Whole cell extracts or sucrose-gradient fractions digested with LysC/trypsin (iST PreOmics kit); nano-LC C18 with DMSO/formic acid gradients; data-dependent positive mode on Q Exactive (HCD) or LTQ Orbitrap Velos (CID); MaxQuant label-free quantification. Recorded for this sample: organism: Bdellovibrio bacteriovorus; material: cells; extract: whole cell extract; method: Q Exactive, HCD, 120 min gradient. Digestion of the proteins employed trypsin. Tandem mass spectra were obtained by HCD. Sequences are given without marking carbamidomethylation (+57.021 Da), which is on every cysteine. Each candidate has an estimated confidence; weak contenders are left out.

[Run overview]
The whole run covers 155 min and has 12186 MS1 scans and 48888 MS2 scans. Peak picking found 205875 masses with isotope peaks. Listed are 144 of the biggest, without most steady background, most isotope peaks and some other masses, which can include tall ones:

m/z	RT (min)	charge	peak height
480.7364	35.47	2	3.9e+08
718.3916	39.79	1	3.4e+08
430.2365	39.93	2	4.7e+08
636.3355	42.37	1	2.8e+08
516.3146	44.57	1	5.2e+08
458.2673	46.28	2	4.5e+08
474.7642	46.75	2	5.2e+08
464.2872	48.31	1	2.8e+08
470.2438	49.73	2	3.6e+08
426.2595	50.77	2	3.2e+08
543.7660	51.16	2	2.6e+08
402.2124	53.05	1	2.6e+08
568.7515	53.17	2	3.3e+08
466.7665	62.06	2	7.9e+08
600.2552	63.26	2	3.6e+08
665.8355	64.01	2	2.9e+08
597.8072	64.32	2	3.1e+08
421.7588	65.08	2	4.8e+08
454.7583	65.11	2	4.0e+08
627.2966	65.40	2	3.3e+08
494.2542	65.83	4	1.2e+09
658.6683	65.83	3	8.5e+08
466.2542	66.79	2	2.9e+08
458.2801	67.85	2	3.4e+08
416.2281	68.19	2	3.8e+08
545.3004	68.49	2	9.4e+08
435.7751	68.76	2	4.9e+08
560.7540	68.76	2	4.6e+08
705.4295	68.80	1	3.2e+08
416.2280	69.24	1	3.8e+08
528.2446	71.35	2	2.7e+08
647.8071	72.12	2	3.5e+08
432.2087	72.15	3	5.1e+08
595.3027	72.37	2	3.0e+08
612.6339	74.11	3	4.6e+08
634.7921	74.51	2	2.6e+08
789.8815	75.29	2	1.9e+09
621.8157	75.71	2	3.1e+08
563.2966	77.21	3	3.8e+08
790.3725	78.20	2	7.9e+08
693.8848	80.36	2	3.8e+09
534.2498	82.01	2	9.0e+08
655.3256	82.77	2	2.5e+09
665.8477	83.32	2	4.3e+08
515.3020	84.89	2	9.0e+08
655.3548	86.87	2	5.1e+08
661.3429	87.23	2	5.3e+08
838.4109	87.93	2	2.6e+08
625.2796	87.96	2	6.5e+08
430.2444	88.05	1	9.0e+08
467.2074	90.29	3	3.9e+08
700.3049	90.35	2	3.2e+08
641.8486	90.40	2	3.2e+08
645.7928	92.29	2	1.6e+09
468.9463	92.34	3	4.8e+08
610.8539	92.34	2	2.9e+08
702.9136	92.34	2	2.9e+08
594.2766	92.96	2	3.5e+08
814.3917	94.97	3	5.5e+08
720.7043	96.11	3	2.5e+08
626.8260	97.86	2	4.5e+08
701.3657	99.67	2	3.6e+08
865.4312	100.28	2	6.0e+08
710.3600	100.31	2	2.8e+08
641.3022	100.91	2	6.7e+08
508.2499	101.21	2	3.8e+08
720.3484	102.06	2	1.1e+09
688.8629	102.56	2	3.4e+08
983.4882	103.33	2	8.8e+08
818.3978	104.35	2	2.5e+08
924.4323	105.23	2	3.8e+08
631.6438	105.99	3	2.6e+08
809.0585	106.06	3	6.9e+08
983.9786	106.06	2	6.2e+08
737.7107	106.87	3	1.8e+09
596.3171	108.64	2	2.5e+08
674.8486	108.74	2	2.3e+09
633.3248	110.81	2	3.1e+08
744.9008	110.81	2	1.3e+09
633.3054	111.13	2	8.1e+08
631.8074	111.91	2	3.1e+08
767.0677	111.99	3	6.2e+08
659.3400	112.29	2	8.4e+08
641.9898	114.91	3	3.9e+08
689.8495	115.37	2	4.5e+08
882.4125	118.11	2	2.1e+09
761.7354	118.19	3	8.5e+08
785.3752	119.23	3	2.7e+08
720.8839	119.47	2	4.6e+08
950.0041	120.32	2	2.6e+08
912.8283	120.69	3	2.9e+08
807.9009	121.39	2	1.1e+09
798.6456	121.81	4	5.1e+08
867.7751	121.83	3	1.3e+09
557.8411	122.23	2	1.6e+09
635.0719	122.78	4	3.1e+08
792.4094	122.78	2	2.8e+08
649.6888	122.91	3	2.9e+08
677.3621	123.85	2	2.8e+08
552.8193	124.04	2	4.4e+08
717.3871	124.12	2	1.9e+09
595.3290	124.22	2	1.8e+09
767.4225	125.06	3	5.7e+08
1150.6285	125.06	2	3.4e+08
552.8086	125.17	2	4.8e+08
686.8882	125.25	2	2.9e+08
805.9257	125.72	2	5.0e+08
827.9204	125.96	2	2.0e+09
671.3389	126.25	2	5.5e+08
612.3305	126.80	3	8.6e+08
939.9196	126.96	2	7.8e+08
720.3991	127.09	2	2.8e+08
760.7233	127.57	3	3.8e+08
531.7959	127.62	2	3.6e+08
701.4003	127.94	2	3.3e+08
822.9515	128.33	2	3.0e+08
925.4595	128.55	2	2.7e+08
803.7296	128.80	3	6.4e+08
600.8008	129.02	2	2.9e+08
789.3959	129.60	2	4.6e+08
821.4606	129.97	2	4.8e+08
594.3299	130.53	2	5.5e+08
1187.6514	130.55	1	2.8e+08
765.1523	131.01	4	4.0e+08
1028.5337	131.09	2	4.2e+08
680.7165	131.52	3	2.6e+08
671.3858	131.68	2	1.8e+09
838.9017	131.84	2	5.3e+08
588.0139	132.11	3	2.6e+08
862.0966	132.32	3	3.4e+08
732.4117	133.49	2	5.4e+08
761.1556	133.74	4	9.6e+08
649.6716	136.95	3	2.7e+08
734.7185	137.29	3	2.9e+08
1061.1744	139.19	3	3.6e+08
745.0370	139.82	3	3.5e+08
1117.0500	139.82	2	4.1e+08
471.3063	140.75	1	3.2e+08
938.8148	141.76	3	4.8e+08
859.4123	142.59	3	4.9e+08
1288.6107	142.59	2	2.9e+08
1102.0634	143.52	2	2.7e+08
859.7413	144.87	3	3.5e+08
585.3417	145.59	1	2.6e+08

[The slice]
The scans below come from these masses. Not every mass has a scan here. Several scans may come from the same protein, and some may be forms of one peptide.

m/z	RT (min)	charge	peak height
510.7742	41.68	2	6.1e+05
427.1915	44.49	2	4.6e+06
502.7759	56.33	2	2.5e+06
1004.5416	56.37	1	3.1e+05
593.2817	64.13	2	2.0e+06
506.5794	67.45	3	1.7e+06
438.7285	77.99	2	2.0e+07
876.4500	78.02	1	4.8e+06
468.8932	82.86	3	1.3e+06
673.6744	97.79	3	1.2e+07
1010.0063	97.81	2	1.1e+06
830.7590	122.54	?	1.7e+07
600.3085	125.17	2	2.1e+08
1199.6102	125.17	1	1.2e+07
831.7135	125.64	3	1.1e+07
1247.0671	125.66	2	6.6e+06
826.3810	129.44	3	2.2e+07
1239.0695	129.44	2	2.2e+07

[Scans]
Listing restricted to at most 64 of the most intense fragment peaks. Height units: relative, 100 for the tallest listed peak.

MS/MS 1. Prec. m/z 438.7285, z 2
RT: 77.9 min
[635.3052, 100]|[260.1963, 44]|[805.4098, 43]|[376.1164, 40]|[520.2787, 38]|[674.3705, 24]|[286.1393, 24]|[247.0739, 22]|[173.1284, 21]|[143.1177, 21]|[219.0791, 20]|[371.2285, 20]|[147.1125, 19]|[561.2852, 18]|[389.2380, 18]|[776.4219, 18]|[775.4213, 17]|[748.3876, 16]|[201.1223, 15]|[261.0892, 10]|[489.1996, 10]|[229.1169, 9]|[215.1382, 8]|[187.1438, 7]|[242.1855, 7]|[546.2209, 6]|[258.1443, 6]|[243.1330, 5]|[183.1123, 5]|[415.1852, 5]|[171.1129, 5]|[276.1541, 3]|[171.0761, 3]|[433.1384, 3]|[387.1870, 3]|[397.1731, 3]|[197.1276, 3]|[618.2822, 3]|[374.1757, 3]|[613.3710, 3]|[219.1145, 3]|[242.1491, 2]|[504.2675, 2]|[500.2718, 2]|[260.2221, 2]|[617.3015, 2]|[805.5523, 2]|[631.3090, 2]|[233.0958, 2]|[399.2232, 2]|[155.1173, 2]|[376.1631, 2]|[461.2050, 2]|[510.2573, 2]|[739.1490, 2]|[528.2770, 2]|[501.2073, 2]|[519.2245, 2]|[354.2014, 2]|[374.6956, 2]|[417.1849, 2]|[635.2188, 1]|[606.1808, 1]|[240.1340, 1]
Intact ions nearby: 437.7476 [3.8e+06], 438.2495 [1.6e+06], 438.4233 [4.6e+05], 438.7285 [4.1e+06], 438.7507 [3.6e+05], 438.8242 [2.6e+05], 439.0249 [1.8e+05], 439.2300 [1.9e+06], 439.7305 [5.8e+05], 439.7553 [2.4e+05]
Best match: AGIDMELK
Probability correct: 0.99
Ion assignments: 635.3052 [y5]; 260.1963 [y2]; 805.4098 [y7]; 376.1164 [internal DME]; 520.2787 [y4]; 286.1393 [internal GID]; 247.0739 [internal DM]; 143.1177 [internal GI-CO]; 219.0791 [internal DM-CO]; 371.2285 [y3-H2O]; 147.1125 [y1]; 389.2380 [y3]; 748.3876 [y6]; 261.0892 [internal ME]; 489.1996 [internal IDME]; 229.1169 [internal ID]; 215.1382 [internal EL-CO]; 242.1855 [y2-H2O]; 243.1330 [internal EL]; 171.1129 [internal GI]; 618.2822 [y5-NH3]; 374.1757 [internal MEL]; 242.1491 [b3]; 233.0958 [internal ME-CO]; 374.6956 [y6^2+]
Probably co-isolated: VTLGDLEK (2+), giving 201.1223 [b2]; 276.1541 [y2]; 504.2675 [y4]; 561.2852 [y5]; 674.3705 [y6]; 775.4213 [y7]

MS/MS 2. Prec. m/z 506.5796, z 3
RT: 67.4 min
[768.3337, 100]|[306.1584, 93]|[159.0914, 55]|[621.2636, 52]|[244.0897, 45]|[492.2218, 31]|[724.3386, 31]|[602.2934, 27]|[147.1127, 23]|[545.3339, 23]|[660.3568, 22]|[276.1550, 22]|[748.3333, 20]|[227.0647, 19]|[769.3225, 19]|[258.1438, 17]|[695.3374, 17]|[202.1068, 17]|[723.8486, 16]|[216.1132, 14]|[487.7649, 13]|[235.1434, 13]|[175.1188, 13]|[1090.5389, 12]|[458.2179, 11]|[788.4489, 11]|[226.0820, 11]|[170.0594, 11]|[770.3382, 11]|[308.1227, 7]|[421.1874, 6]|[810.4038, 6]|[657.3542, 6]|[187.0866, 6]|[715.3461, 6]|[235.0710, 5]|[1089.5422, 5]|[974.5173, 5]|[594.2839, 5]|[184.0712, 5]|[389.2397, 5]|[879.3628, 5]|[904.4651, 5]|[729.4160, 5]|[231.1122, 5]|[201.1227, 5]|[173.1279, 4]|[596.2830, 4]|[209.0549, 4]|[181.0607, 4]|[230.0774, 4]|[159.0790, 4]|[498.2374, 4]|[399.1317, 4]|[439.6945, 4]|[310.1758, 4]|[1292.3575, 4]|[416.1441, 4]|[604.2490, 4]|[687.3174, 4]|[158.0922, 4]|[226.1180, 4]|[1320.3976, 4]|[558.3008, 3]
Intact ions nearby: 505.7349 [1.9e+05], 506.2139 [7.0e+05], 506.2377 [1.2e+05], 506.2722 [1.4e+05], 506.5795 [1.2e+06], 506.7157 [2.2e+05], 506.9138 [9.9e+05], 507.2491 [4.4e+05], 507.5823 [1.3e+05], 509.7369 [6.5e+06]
Best match: AGWNDADKN(deam)GVLEK
Probability correct: 0.99
Ion assignments: 159.0914 [Imm-W]; 602.2934 [y11^2+]; 147.1127 [y1]; 545.3339 [y5]; 660.3568 [y6]; 276.1550 [y2]; 258.1438 [y2-H2O]; 695.3374 [y12^2+]; 723.8486 [y13^2+]; 487.7649 [y9^2+]; 788.4489 [y7]; 1089.5422 [y10]; 974.5173 [y9]; 389.2397 [y3]; 416.1441 [internal NDAD]

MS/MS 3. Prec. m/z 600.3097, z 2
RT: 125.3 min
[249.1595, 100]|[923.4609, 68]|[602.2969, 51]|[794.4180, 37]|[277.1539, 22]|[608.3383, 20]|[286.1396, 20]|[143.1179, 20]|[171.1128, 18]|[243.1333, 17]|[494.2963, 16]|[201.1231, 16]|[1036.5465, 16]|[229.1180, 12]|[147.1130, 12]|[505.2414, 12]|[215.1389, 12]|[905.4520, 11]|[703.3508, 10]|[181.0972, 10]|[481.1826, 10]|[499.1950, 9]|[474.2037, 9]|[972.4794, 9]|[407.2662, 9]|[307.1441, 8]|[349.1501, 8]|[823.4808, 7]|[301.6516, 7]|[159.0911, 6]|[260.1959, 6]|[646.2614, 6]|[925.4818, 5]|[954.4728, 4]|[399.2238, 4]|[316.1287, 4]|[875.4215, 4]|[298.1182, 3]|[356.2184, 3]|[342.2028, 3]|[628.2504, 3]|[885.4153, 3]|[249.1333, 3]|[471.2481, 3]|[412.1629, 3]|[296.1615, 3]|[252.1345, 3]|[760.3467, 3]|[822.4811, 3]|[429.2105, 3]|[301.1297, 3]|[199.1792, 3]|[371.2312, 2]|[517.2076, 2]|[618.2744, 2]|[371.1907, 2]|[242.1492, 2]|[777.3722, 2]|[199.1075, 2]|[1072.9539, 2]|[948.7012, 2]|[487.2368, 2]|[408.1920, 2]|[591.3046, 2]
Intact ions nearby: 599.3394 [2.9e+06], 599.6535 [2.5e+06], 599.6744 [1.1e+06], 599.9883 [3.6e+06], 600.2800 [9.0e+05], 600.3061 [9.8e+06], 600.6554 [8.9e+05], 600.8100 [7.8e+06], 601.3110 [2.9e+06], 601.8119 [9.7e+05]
Best match: YLEWNSFLK
Probability correct: 0.99
Ion assignments: 249.1595 [a2]; 923.4609 [y7]; 794.4180 [y6]; 277.1539 [b2]; 608.3383 [y5]; 243.1333 [internal LE]; 494.2963 [y4]; 1036.5465 [y8]; 147.1130 [y1]; 215.1389 [internal LE-CO]; 905.4520 [y7-H2O]; 407.2662 [y3]; 349.1501 [internal NSF]; 159.0911 [Imm-W]; 260.1959 [y2]; 316.1287 [internal EW]; 298.1182 [internal EW-H2O]; 296.1615 [y5-NH3^2+]; 429.2105 [internal LEW]; 301.1297 [internal WN]; 591.3046 [parent-H2O^2+]

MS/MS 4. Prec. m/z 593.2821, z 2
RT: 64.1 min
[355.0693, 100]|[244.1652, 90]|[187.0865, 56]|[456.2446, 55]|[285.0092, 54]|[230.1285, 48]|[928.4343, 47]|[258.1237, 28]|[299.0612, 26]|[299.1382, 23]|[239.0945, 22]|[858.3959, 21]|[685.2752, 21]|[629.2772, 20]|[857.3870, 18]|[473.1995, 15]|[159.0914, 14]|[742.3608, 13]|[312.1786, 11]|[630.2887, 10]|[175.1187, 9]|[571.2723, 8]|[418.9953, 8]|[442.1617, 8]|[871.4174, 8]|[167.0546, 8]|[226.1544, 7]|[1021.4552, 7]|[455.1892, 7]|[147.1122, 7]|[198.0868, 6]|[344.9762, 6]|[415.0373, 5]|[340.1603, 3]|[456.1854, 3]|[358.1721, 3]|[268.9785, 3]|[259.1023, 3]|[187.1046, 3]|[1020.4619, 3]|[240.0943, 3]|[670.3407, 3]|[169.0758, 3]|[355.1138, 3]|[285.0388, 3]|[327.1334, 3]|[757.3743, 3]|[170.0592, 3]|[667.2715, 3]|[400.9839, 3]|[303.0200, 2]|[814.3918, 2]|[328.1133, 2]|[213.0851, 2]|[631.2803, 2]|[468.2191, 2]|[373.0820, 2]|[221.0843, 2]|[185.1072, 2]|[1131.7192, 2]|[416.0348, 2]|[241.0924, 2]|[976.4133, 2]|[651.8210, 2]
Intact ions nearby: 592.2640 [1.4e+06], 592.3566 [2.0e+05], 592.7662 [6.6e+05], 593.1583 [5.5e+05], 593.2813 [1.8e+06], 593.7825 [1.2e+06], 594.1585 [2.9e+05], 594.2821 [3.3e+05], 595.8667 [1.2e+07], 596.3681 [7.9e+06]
Best match: AWGGGSVDPDPK
Probability correct: 0.98
Ion assignments: 244.1652 [y2]; 456.2446 [y4]; 230.1285 [a2]; 928.4343 [y10]; 258.1237 [b2]; 159.0914 [Imm-W]; 571.2723 [y5]; 871.4174 [y9]; 226.1544 [y2-H2O]; 147.1122 [y1]; 259.1023 [internal GGGS]; 670.3407 [y6]; 757.3743 [y7]; 814.3918 [y8]; 328.1133 [internal DPD]

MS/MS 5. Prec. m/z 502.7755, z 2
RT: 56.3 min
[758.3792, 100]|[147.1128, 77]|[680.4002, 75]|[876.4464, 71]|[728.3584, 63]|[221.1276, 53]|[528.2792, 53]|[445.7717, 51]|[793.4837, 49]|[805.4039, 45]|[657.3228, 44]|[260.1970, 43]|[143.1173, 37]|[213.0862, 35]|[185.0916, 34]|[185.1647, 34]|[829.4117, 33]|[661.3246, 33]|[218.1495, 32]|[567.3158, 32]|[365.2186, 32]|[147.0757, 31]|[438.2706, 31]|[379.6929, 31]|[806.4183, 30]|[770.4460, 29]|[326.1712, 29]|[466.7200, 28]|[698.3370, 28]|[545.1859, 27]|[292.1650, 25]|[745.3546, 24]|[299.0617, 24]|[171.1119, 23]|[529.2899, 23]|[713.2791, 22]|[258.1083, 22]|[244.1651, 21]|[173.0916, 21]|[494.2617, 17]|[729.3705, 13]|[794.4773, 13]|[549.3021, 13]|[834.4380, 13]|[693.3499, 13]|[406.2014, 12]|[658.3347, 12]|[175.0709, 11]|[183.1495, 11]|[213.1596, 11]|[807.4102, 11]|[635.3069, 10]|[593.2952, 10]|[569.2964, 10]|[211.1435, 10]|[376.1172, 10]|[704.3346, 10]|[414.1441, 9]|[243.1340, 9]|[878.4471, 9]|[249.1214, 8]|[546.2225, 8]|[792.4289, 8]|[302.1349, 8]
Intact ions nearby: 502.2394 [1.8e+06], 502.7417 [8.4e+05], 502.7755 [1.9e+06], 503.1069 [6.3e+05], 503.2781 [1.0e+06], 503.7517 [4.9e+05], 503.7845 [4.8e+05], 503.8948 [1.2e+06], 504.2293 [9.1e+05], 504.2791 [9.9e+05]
Compared with scan 1, the neutral mass is about 128.09 Da heavier. The peaks in common include that scan's y1, y2 and y5.
Best match: KAGIDMELK
Probability correct: 0.99
Ion assignments: 147.1128 [y1]; 876.4464 [y8]; 260.1970 [y2]; 745.3546 [b7]; 494.2617 [parent-NH3^2+]; 635.3069 [y5]
Probably co-isolated: SSTAEYFAK (2+), giving 175.0709 [b2]; 218.1495 [y2]; 365.2186 [y3]; 528.2792 [y4]; 657.3228 [y5]; 728.3584 [y6]; 829.4117 [y7]

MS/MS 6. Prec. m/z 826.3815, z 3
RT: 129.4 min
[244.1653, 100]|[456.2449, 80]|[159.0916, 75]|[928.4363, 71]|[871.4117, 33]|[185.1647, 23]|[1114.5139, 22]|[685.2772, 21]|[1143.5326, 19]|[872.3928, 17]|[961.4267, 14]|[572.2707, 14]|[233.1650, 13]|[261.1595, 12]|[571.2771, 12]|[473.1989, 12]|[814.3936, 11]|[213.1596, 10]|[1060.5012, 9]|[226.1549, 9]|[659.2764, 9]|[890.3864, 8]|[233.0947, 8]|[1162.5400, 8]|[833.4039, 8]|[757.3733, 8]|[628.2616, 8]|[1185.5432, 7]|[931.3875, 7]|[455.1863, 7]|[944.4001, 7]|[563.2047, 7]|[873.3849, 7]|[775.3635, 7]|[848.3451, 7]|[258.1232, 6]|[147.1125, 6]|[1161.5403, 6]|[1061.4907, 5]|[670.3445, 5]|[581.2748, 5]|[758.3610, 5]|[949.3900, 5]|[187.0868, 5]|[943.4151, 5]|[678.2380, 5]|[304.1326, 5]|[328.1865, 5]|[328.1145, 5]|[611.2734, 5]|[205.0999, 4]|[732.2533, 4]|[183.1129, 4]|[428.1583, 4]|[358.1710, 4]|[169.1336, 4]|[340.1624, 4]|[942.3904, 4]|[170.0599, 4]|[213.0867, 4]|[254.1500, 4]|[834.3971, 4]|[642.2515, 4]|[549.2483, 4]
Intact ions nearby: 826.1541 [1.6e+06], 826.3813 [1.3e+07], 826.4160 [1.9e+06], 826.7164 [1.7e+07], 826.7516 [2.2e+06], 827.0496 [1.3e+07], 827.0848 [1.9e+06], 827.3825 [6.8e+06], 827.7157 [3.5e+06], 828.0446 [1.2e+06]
Compared with scan 4, the neutral mass is about 1291.57 Da heavier. The peaks in common include that scan's y2, y4, y5, y6, y7, y8, y9 and y10.
Best match: LVDEGNFDAVTMAWGGGSVDPDPK
Probability correct: 0.99
Ion assignments: 244.1653 [y2]; 456.2449 [y4]; 159.0916 [Imm-W]; 928.4363 [y10]; 871.4117 [y9]; 185.1647 [a2]; 1114.5139 [y11]; 1143.5326 [b11-H2O]; 961.4267 [b9]; 571.2771 [y5]; 814.3936 [y8]; 213.1596 [b2]; 1060.5012 [b10]; 226.1549 [y2-H2O]; 890.3864 [b8]; 233.0947 [internal TM]; 1162.5400 [b11 M+1]; 757.3733 [y7]; 1185.5432 [y12]; 944.4001 [b9-NH3]; 775.3635 [b7]; 258.1232 [internal AW]; 147.1125 [y1]; 1161.5403 [b11]; 670.3445 [y6]; 943.4151 [b9-H2O]; 304.1326 [internal TMA]; 328.1865 [b3]; 328.1145 [internal DPD]; 205.0999 [internal TM-CO]; 213.0867 [internal DP]; 549.2483 [y11-NH3^2+]

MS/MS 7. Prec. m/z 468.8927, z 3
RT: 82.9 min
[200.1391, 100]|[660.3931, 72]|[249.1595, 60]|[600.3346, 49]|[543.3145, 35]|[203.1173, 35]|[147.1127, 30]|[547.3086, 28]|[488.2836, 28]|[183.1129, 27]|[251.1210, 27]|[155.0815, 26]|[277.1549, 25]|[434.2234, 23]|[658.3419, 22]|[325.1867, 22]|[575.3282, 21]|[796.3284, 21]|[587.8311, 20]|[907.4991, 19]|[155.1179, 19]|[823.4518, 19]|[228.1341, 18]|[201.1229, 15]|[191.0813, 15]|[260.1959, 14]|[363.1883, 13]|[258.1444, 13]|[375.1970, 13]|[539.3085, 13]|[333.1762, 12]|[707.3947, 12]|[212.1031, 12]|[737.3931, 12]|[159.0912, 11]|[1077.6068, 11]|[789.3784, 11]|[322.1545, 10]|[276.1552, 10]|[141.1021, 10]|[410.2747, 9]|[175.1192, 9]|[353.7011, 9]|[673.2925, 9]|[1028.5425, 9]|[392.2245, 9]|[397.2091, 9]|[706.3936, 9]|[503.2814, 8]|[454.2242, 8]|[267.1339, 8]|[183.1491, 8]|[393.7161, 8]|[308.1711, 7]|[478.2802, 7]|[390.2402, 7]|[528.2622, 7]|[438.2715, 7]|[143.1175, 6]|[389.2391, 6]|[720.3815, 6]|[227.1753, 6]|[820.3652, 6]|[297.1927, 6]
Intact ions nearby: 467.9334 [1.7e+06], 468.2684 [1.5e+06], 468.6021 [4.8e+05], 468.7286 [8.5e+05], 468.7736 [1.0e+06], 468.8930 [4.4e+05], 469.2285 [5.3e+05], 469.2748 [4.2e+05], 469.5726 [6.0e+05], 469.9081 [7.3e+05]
Best match: YWTMYREDLK
Probability correct: 0.90
Ion assignments: 147.1127 [y1]; 260.1959 [y2]; 159.0912 [Imm-W]; 322.1545 [a2]; 528.2622 [y8^2+]
Probably co-isolated: NLPGIGLHPNLEK (3+), giving 228.1341 [b2]; 276.1552 [y2]; 325.1867 [b3]; 389.2391 [y3]; 503.2814 [y4]; 600.3346 [y5]; 737.3931 [y6]; 907.4991 [y8]; 1077.6068 [y10]

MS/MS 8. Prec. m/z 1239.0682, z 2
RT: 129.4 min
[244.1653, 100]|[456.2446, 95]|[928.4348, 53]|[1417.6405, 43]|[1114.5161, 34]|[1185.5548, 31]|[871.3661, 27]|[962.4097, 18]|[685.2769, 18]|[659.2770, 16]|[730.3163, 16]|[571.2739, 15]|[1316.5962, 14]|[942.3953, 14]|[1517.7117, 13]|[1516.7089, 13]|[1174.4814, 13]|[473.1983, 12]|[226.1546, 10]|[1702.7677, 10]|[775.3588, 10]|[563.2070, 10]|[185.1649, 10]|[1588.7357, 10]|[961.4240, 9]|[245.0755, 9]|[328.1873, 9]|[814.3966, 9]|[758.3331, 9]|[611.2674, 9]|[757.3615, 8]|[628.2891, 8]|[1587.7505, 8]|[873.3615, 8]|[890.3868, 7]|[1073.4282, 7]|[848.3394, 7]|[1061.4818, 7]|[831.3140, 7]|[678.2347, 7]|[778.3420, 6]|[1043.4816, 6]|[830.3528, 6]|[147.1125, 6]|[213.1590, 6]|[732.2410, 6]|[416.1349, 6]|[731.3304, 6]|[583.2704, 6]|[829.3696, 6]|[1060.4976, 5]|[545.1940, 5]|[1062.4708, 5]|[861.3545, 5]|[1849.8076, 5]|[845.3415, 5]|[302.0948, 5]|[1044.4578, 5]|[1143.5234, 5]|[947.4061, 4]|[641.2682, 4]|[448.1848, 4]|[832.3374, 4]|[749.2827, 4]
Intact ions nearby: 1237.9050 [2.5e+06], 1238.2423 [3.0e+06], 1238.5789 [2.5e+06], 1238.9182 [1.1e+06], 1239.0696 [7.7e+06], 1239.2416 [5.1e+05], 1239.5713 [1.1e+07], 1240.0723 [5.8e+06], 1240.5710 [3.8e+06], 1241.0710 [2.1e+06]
The same neutral mass as scan 6, in a different charge state and at about the same time. Recurring here: scan 6's y2, y4, y5, y7, y8, y10, y11 and y12.
Best match: LVDEGNFDAVTMAWGGGSVDPDPK
Probability correct: 0.99
Ion assignments: 244.1653 [y2]; 456.2446 [y4]; 928.4348 [y10]; 1417.6405 [y14]; 1114.5161 [y11]; 1185.5548 [y12]; 571.2739 [y5]; 1316.5962 [y13]; 1517.7117 [y15 M+1]; 1516.7089 [y15]; 226.1546 [y2-H2O]; 1702.7677 [y17]; 775.3588 [b7]; 185.1649 [a2]; 961.4240 [b9]; 245.0755 [internal DE]; 328.1873 [b3]; 814.3966 [y8]; 758.3331 [b7-NH3]; 611.2674 [b6-NH3]; 757.3615 [y7]; 628.2891 [b6]; 1587.7505 [y16]; 873.3615 [b8-NH3]; 890.3868 [b8]; 1043.4816 [b10-NH3]; 147.1125 [y1]; 213.1590 [b2]; 1060.4976 [b10]; 1143.5234 [b11-H2O]; 448.1848 [internal EGNF]

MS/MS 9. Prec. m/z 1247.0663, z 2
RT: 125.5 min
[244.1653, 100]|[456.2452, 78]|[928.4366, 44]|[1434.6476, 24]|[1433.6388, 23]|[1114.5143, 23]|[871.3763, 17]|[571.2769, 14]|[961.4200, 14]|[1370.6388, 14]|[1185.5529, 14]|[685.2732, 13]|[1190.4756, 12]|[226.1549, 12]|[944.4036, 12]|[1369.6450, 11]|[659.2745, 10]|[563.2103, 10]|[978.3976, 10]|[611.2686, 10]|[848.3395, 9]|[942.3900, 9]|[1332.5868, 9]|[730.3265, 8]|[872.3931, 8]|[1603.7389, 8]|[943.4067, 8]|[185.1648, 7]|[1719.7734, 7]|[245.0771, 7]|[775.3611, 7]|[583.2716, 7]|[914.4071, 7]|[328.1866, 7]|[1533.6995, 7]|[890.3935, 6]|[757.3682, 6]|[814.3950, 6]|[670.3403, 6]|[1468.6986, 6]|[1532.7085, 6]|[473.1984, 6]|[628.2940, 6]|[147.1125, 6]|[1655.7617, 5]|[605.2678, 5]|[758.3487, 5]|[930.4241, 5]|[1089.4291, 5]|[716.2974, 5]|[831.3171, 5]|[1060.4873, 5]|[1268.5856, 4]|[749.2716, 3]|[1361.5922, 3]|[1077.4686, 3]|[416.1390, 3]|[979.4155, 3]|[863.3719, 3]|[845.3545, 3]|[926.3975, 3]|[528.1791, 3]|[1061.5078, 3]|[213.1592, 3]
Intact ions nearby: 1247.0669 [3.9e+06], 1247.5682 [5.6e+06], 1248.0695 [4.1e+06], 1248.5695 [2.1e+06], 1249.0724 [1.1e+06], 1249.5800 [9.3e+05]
Compared with scan 6, the neutral mass is about 16.00 Da heavier. Recurring here: that scan's y4, y5, y6, y7, y8, y10, y11 and y12.
Best match: LVDEGNFDAVTM(ox)AWGGGSVDPDPK
Probability correct: 0.99
Ion assignments: 244.1653 [y2]; 456.2452 [y4]; 928.4366 [y10]; 1434.6476 [y14 M+1]; 1433.6388 [y14]; 1114.5143 [y11]; 571.2769 [y5]; 961.4200 [b9]; 1370.6388 [y14-CH4SO M+1]; 1185.5529 [y12]; 226.1549 [y2-H2O]; 944.4036 [b9-NH3]; 1369.6450 [y14-CH4SO]; 611.2686 [b6-NH3]; 1332.5868 [y13]; 1603.7389 [y16]; 943.4067 [b9-H2O]; 185.1648 [a2]; 245.0771 [internal DE]; 775.3611 [b7]; 328.1866 [b3]; 1533.6995 [y15 M+1]; 890.3935 [b8]; 757.3682 [y7]; 814.3950 [y8]; 670.3403 [y6]; 1468.6986 [y15-CH4SO]; 1532.7085 [y15]; 628.2940 [b6]; 147.1125 [y1]; 1060.4873 [b10]; 1268.5856 [y13-CH4SO]; 1361.5922 [b13-H2O]; 416.1390 [internal DEGN]; 213.1592 [b2]

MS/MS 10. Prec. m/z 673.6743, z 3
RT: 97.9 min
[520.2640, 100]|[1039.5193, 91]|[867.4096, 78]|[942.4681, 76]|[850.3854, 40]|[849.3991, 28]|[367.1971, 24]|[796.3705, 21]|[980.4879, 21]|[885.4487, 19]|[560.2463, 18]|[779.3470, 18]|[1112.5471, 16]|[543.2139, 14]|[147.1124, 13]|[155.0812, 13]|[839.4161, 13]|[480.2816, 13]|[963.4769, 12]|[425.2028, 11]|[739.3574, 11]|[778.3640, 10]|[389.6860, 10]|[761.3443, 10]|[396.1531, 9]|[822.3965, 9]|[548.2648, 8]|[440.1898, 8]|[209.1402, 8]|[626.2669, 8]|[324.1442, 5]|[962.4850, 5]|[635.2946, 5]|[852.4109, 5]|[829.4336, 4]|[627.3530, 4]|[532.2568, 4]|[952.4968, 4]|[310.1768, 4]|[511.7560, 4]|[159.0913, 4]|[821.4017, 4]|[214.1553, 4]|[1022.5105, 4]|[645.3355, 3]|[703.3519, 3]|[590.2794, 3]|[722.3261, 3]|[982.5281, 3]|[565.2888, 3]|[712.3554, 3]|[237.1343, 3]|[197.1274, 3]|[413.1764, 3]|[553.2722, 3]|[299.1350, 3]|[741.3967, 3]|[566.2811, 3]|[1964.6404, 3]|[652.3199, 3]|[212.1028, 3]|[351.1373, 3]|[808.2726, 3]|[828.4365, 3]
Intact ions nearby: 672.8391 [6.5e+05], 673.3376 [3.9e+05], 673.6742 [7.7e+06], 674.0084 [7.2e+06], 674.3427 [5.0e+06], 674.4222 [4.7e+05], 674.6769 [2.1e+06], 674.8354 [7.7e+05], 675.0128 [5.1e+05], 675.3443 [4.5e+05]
Best match: QIWHSSGAIPGGSNFIGYK
Probability correct: 0.99
Ion assignments: 520.2640 [y10^2+]; 1039.5193 [y10]; 867.4096 [b8]; 942.4681 [y9]; 850.3854 [b8-NH3]; 849.3991 [b8-H2O]; 367.1971 [y3]; 796.3705 [b7]; 980.4879 [b9]; 885.4487 [y8]; 560.2463 [internal PGGSNF]; 779.3470 [b7-NH3]; 147.1124 [y1]; 155.0812 [internal PG]; 839.4161 [a8]; 480.2816 [y4]; 963.4769 [b9-NH3]; 425.2028 [b8-H2O^2+]; 739.3574 [b6]; 778.3640 [b7-H2O]; 389.6860 [b7-H2O^2+]; 548.2648 [b4-NH3]; 324.1442 [internal WH]; 962.4850 [b9-H2O]; 635.2946 [b5-NH3]; 627.3530 [y5]; 952.4968 [a9]; 310.1768 [y2]; 511.7560 [y10-NH3^2+]; 159.0913 [Imm-W]; 214.1553 [a2]; 722.3261 [b6-NH3]; 565.2888 [b4]; 413.1764 [internal PGGSN]; 299.1350 [internal PGGS]; 741.3967 [y6]; 652.3199 [b5]; 212.1028 [internal PGG]; 828.4365 [y7]

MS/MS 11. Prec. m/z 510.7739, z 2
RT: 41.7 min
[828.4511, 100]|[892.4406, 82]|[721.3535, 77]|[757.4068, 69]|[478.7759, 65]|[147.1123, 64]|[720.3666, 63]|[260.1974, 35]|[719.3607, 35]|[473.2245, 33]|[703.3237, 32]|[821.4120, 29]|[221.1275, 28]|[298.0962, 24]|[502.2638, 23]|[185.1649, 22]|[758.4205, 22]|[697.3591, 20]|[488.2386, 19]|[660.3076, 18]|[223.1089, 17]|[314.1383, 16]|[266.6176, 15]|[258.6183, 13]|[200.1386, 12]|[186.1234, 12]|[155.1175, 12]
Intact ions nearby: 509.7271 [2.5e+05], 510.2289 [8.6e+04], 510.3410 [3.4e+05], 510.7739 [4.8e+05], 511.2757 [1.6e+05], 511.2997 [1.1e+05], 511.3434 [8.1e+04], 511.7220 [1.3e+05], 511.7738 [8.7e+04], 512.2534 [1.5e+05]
Against scan 5, this peptide measures about 16.00 Da heavier. Recurring here: that scan's y1 and y2. Moved by the same mass: that scan's y8 to 892.4406.
Best match: KAGIDM(ox)ELK
Probability correct: 0.98
Ion assignments: 892.4406 [y8]; 757.4068 [y7-CH4SO]; 478.7759 [parent-CH4SO^2+]; 147.1123 [y1]; 260.1974 [y2]; 821.4120 [y7]; 200.1386 [b2]

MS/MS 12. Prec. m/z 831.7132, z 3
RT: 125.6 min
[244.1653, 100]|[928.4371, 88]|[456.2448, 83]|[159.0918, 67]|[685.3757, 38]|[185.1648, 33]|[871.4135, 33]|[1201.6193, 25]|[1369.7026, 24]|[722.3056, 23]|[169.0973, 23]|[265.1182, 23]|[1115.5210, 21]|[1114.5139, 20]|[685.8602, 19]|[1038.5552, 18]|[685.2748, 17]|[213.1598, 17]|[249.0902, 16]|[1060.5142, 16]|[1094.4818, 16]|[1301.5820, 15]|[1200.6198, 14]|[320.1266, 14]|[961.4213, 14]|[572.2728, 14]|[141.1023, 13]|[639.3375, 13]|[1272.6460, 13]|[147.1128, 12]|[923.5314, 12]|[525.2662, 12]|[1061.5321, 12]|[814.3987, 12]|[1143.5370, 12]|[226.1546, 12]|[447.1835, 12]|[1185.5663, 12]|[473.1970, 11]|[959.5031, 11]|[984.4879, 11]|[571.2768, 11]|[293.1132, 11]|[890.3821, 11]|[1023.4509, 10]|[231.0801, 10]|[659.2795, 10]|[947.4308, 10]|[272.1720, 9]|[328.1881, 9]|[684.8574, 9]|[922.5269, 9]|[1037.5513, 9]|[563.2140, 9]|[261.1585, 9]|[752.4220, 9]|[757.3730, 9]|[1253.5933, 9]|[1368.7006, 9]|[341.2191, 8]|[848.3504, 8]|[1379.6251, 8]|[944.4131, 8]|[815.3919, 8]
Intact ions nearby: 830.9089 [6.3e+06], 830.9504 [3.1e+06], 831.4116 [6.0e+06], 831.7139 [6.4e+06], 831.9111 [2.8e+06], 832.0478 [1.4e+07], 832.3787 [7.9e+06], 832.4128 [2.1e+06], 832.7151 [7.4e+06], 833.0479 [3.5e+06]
The same neutral mass as scan 9, at another charge and at about the same time. The peaks in common include that scan's y2, y4, y5, y7, y8, y10, y11 and y12.
Best match: LVDEGNFDAVTM(ox)AWGGGSVDPDPK
Probability correct: 0.99
Ion assignments: 244.1653 [y2]; 928.4371 [y10]; 456.2448 [y4]; 159.0918 [Imm-W]; 185.1648 [a2]; 871.4135 [y9]; 1115.5210 [y11 M+1]; 1114.5139 [y11]; 213.1598 [b2]; 249.0902 [internal TM(ox)]; 1060.5142 [b10]; 320.1266 [internal TM(ox)A]; 961.4213 [b9]; 147.1128 [y1]; 814.3987 [y8]; 1143.5370 [b11-H2O]; 226.1546 [y2-H2O]; 1185.5663 [y12]; 571.2768 [y5]; 890.3821 [b8]; 231.0801 [internal TM(ox)-H2O]; 328.1881 [b3]; 757.3730 [y7]; 1379.6251 [b13]; 944.4131 [b9-NH3]
Probably co-isolated: YEPAYDGLISLYEK (2+), giving 293.1132 [b2]; 639.3375 [y5]; 752.4220 [y6]; 922.5269 [y8]; 1037.5513 [y9]; 1200.6198 [y10]; 1368.7006 [y12]

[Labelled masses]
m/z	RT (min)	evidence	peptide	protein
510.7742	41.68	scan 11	KAGIDM(ox)ELK	dppA
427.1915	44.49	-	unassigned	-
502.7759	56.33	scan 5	KAGIDMELK	dppA
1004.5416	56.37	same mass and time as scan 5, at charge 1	KAGIDMELK	dppA
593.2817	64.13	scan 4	AWGGGSVDPDPK	dppA
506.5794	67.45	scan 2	AGWNDADKN(deam)GVLEK	dppA
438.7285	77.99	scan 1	AGIDMELK	dppA
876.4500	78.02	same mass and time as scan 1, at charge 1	AGIDMELK	dppA
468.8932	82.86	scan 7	YWTMYREDLK	dppA
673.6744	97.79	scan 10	QIWHSSGAIPGGSNFIGYK	dppA
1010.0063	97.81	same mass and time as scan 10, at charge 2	QIWHSSGAIPGGSNFIGYK	dppA
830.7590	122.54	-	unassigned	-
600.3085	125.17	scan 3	YLEWNSFLK	dppA
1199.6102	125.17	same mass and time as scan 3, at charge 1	YLEWNSFLK	dppA
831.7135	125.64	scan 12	LVDEGNFDAVTM(ox)AWGGGSVDPDPK	dppA
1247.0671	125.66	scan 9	LVDEGNFDAVTM(ox)AWGGGSVDPDPK	dppA
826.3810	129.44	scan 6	LVDEGNFDAVTMAWGGGSVDPDPK	dppA
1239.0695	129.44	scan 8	LVDEGNFDAVTMAWGGGSVDPDPK	dppA

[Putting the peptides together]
- Scans 1, 2, 3, 4, 5, 6, 7, 8, 9, 10, 11 and 12: 8 peptides of ABC-type Dipeptide transport protein, periplasmic (dppA, Q6MQU9). These scans cover residues 359-372 and 395-465 of its 540 residues.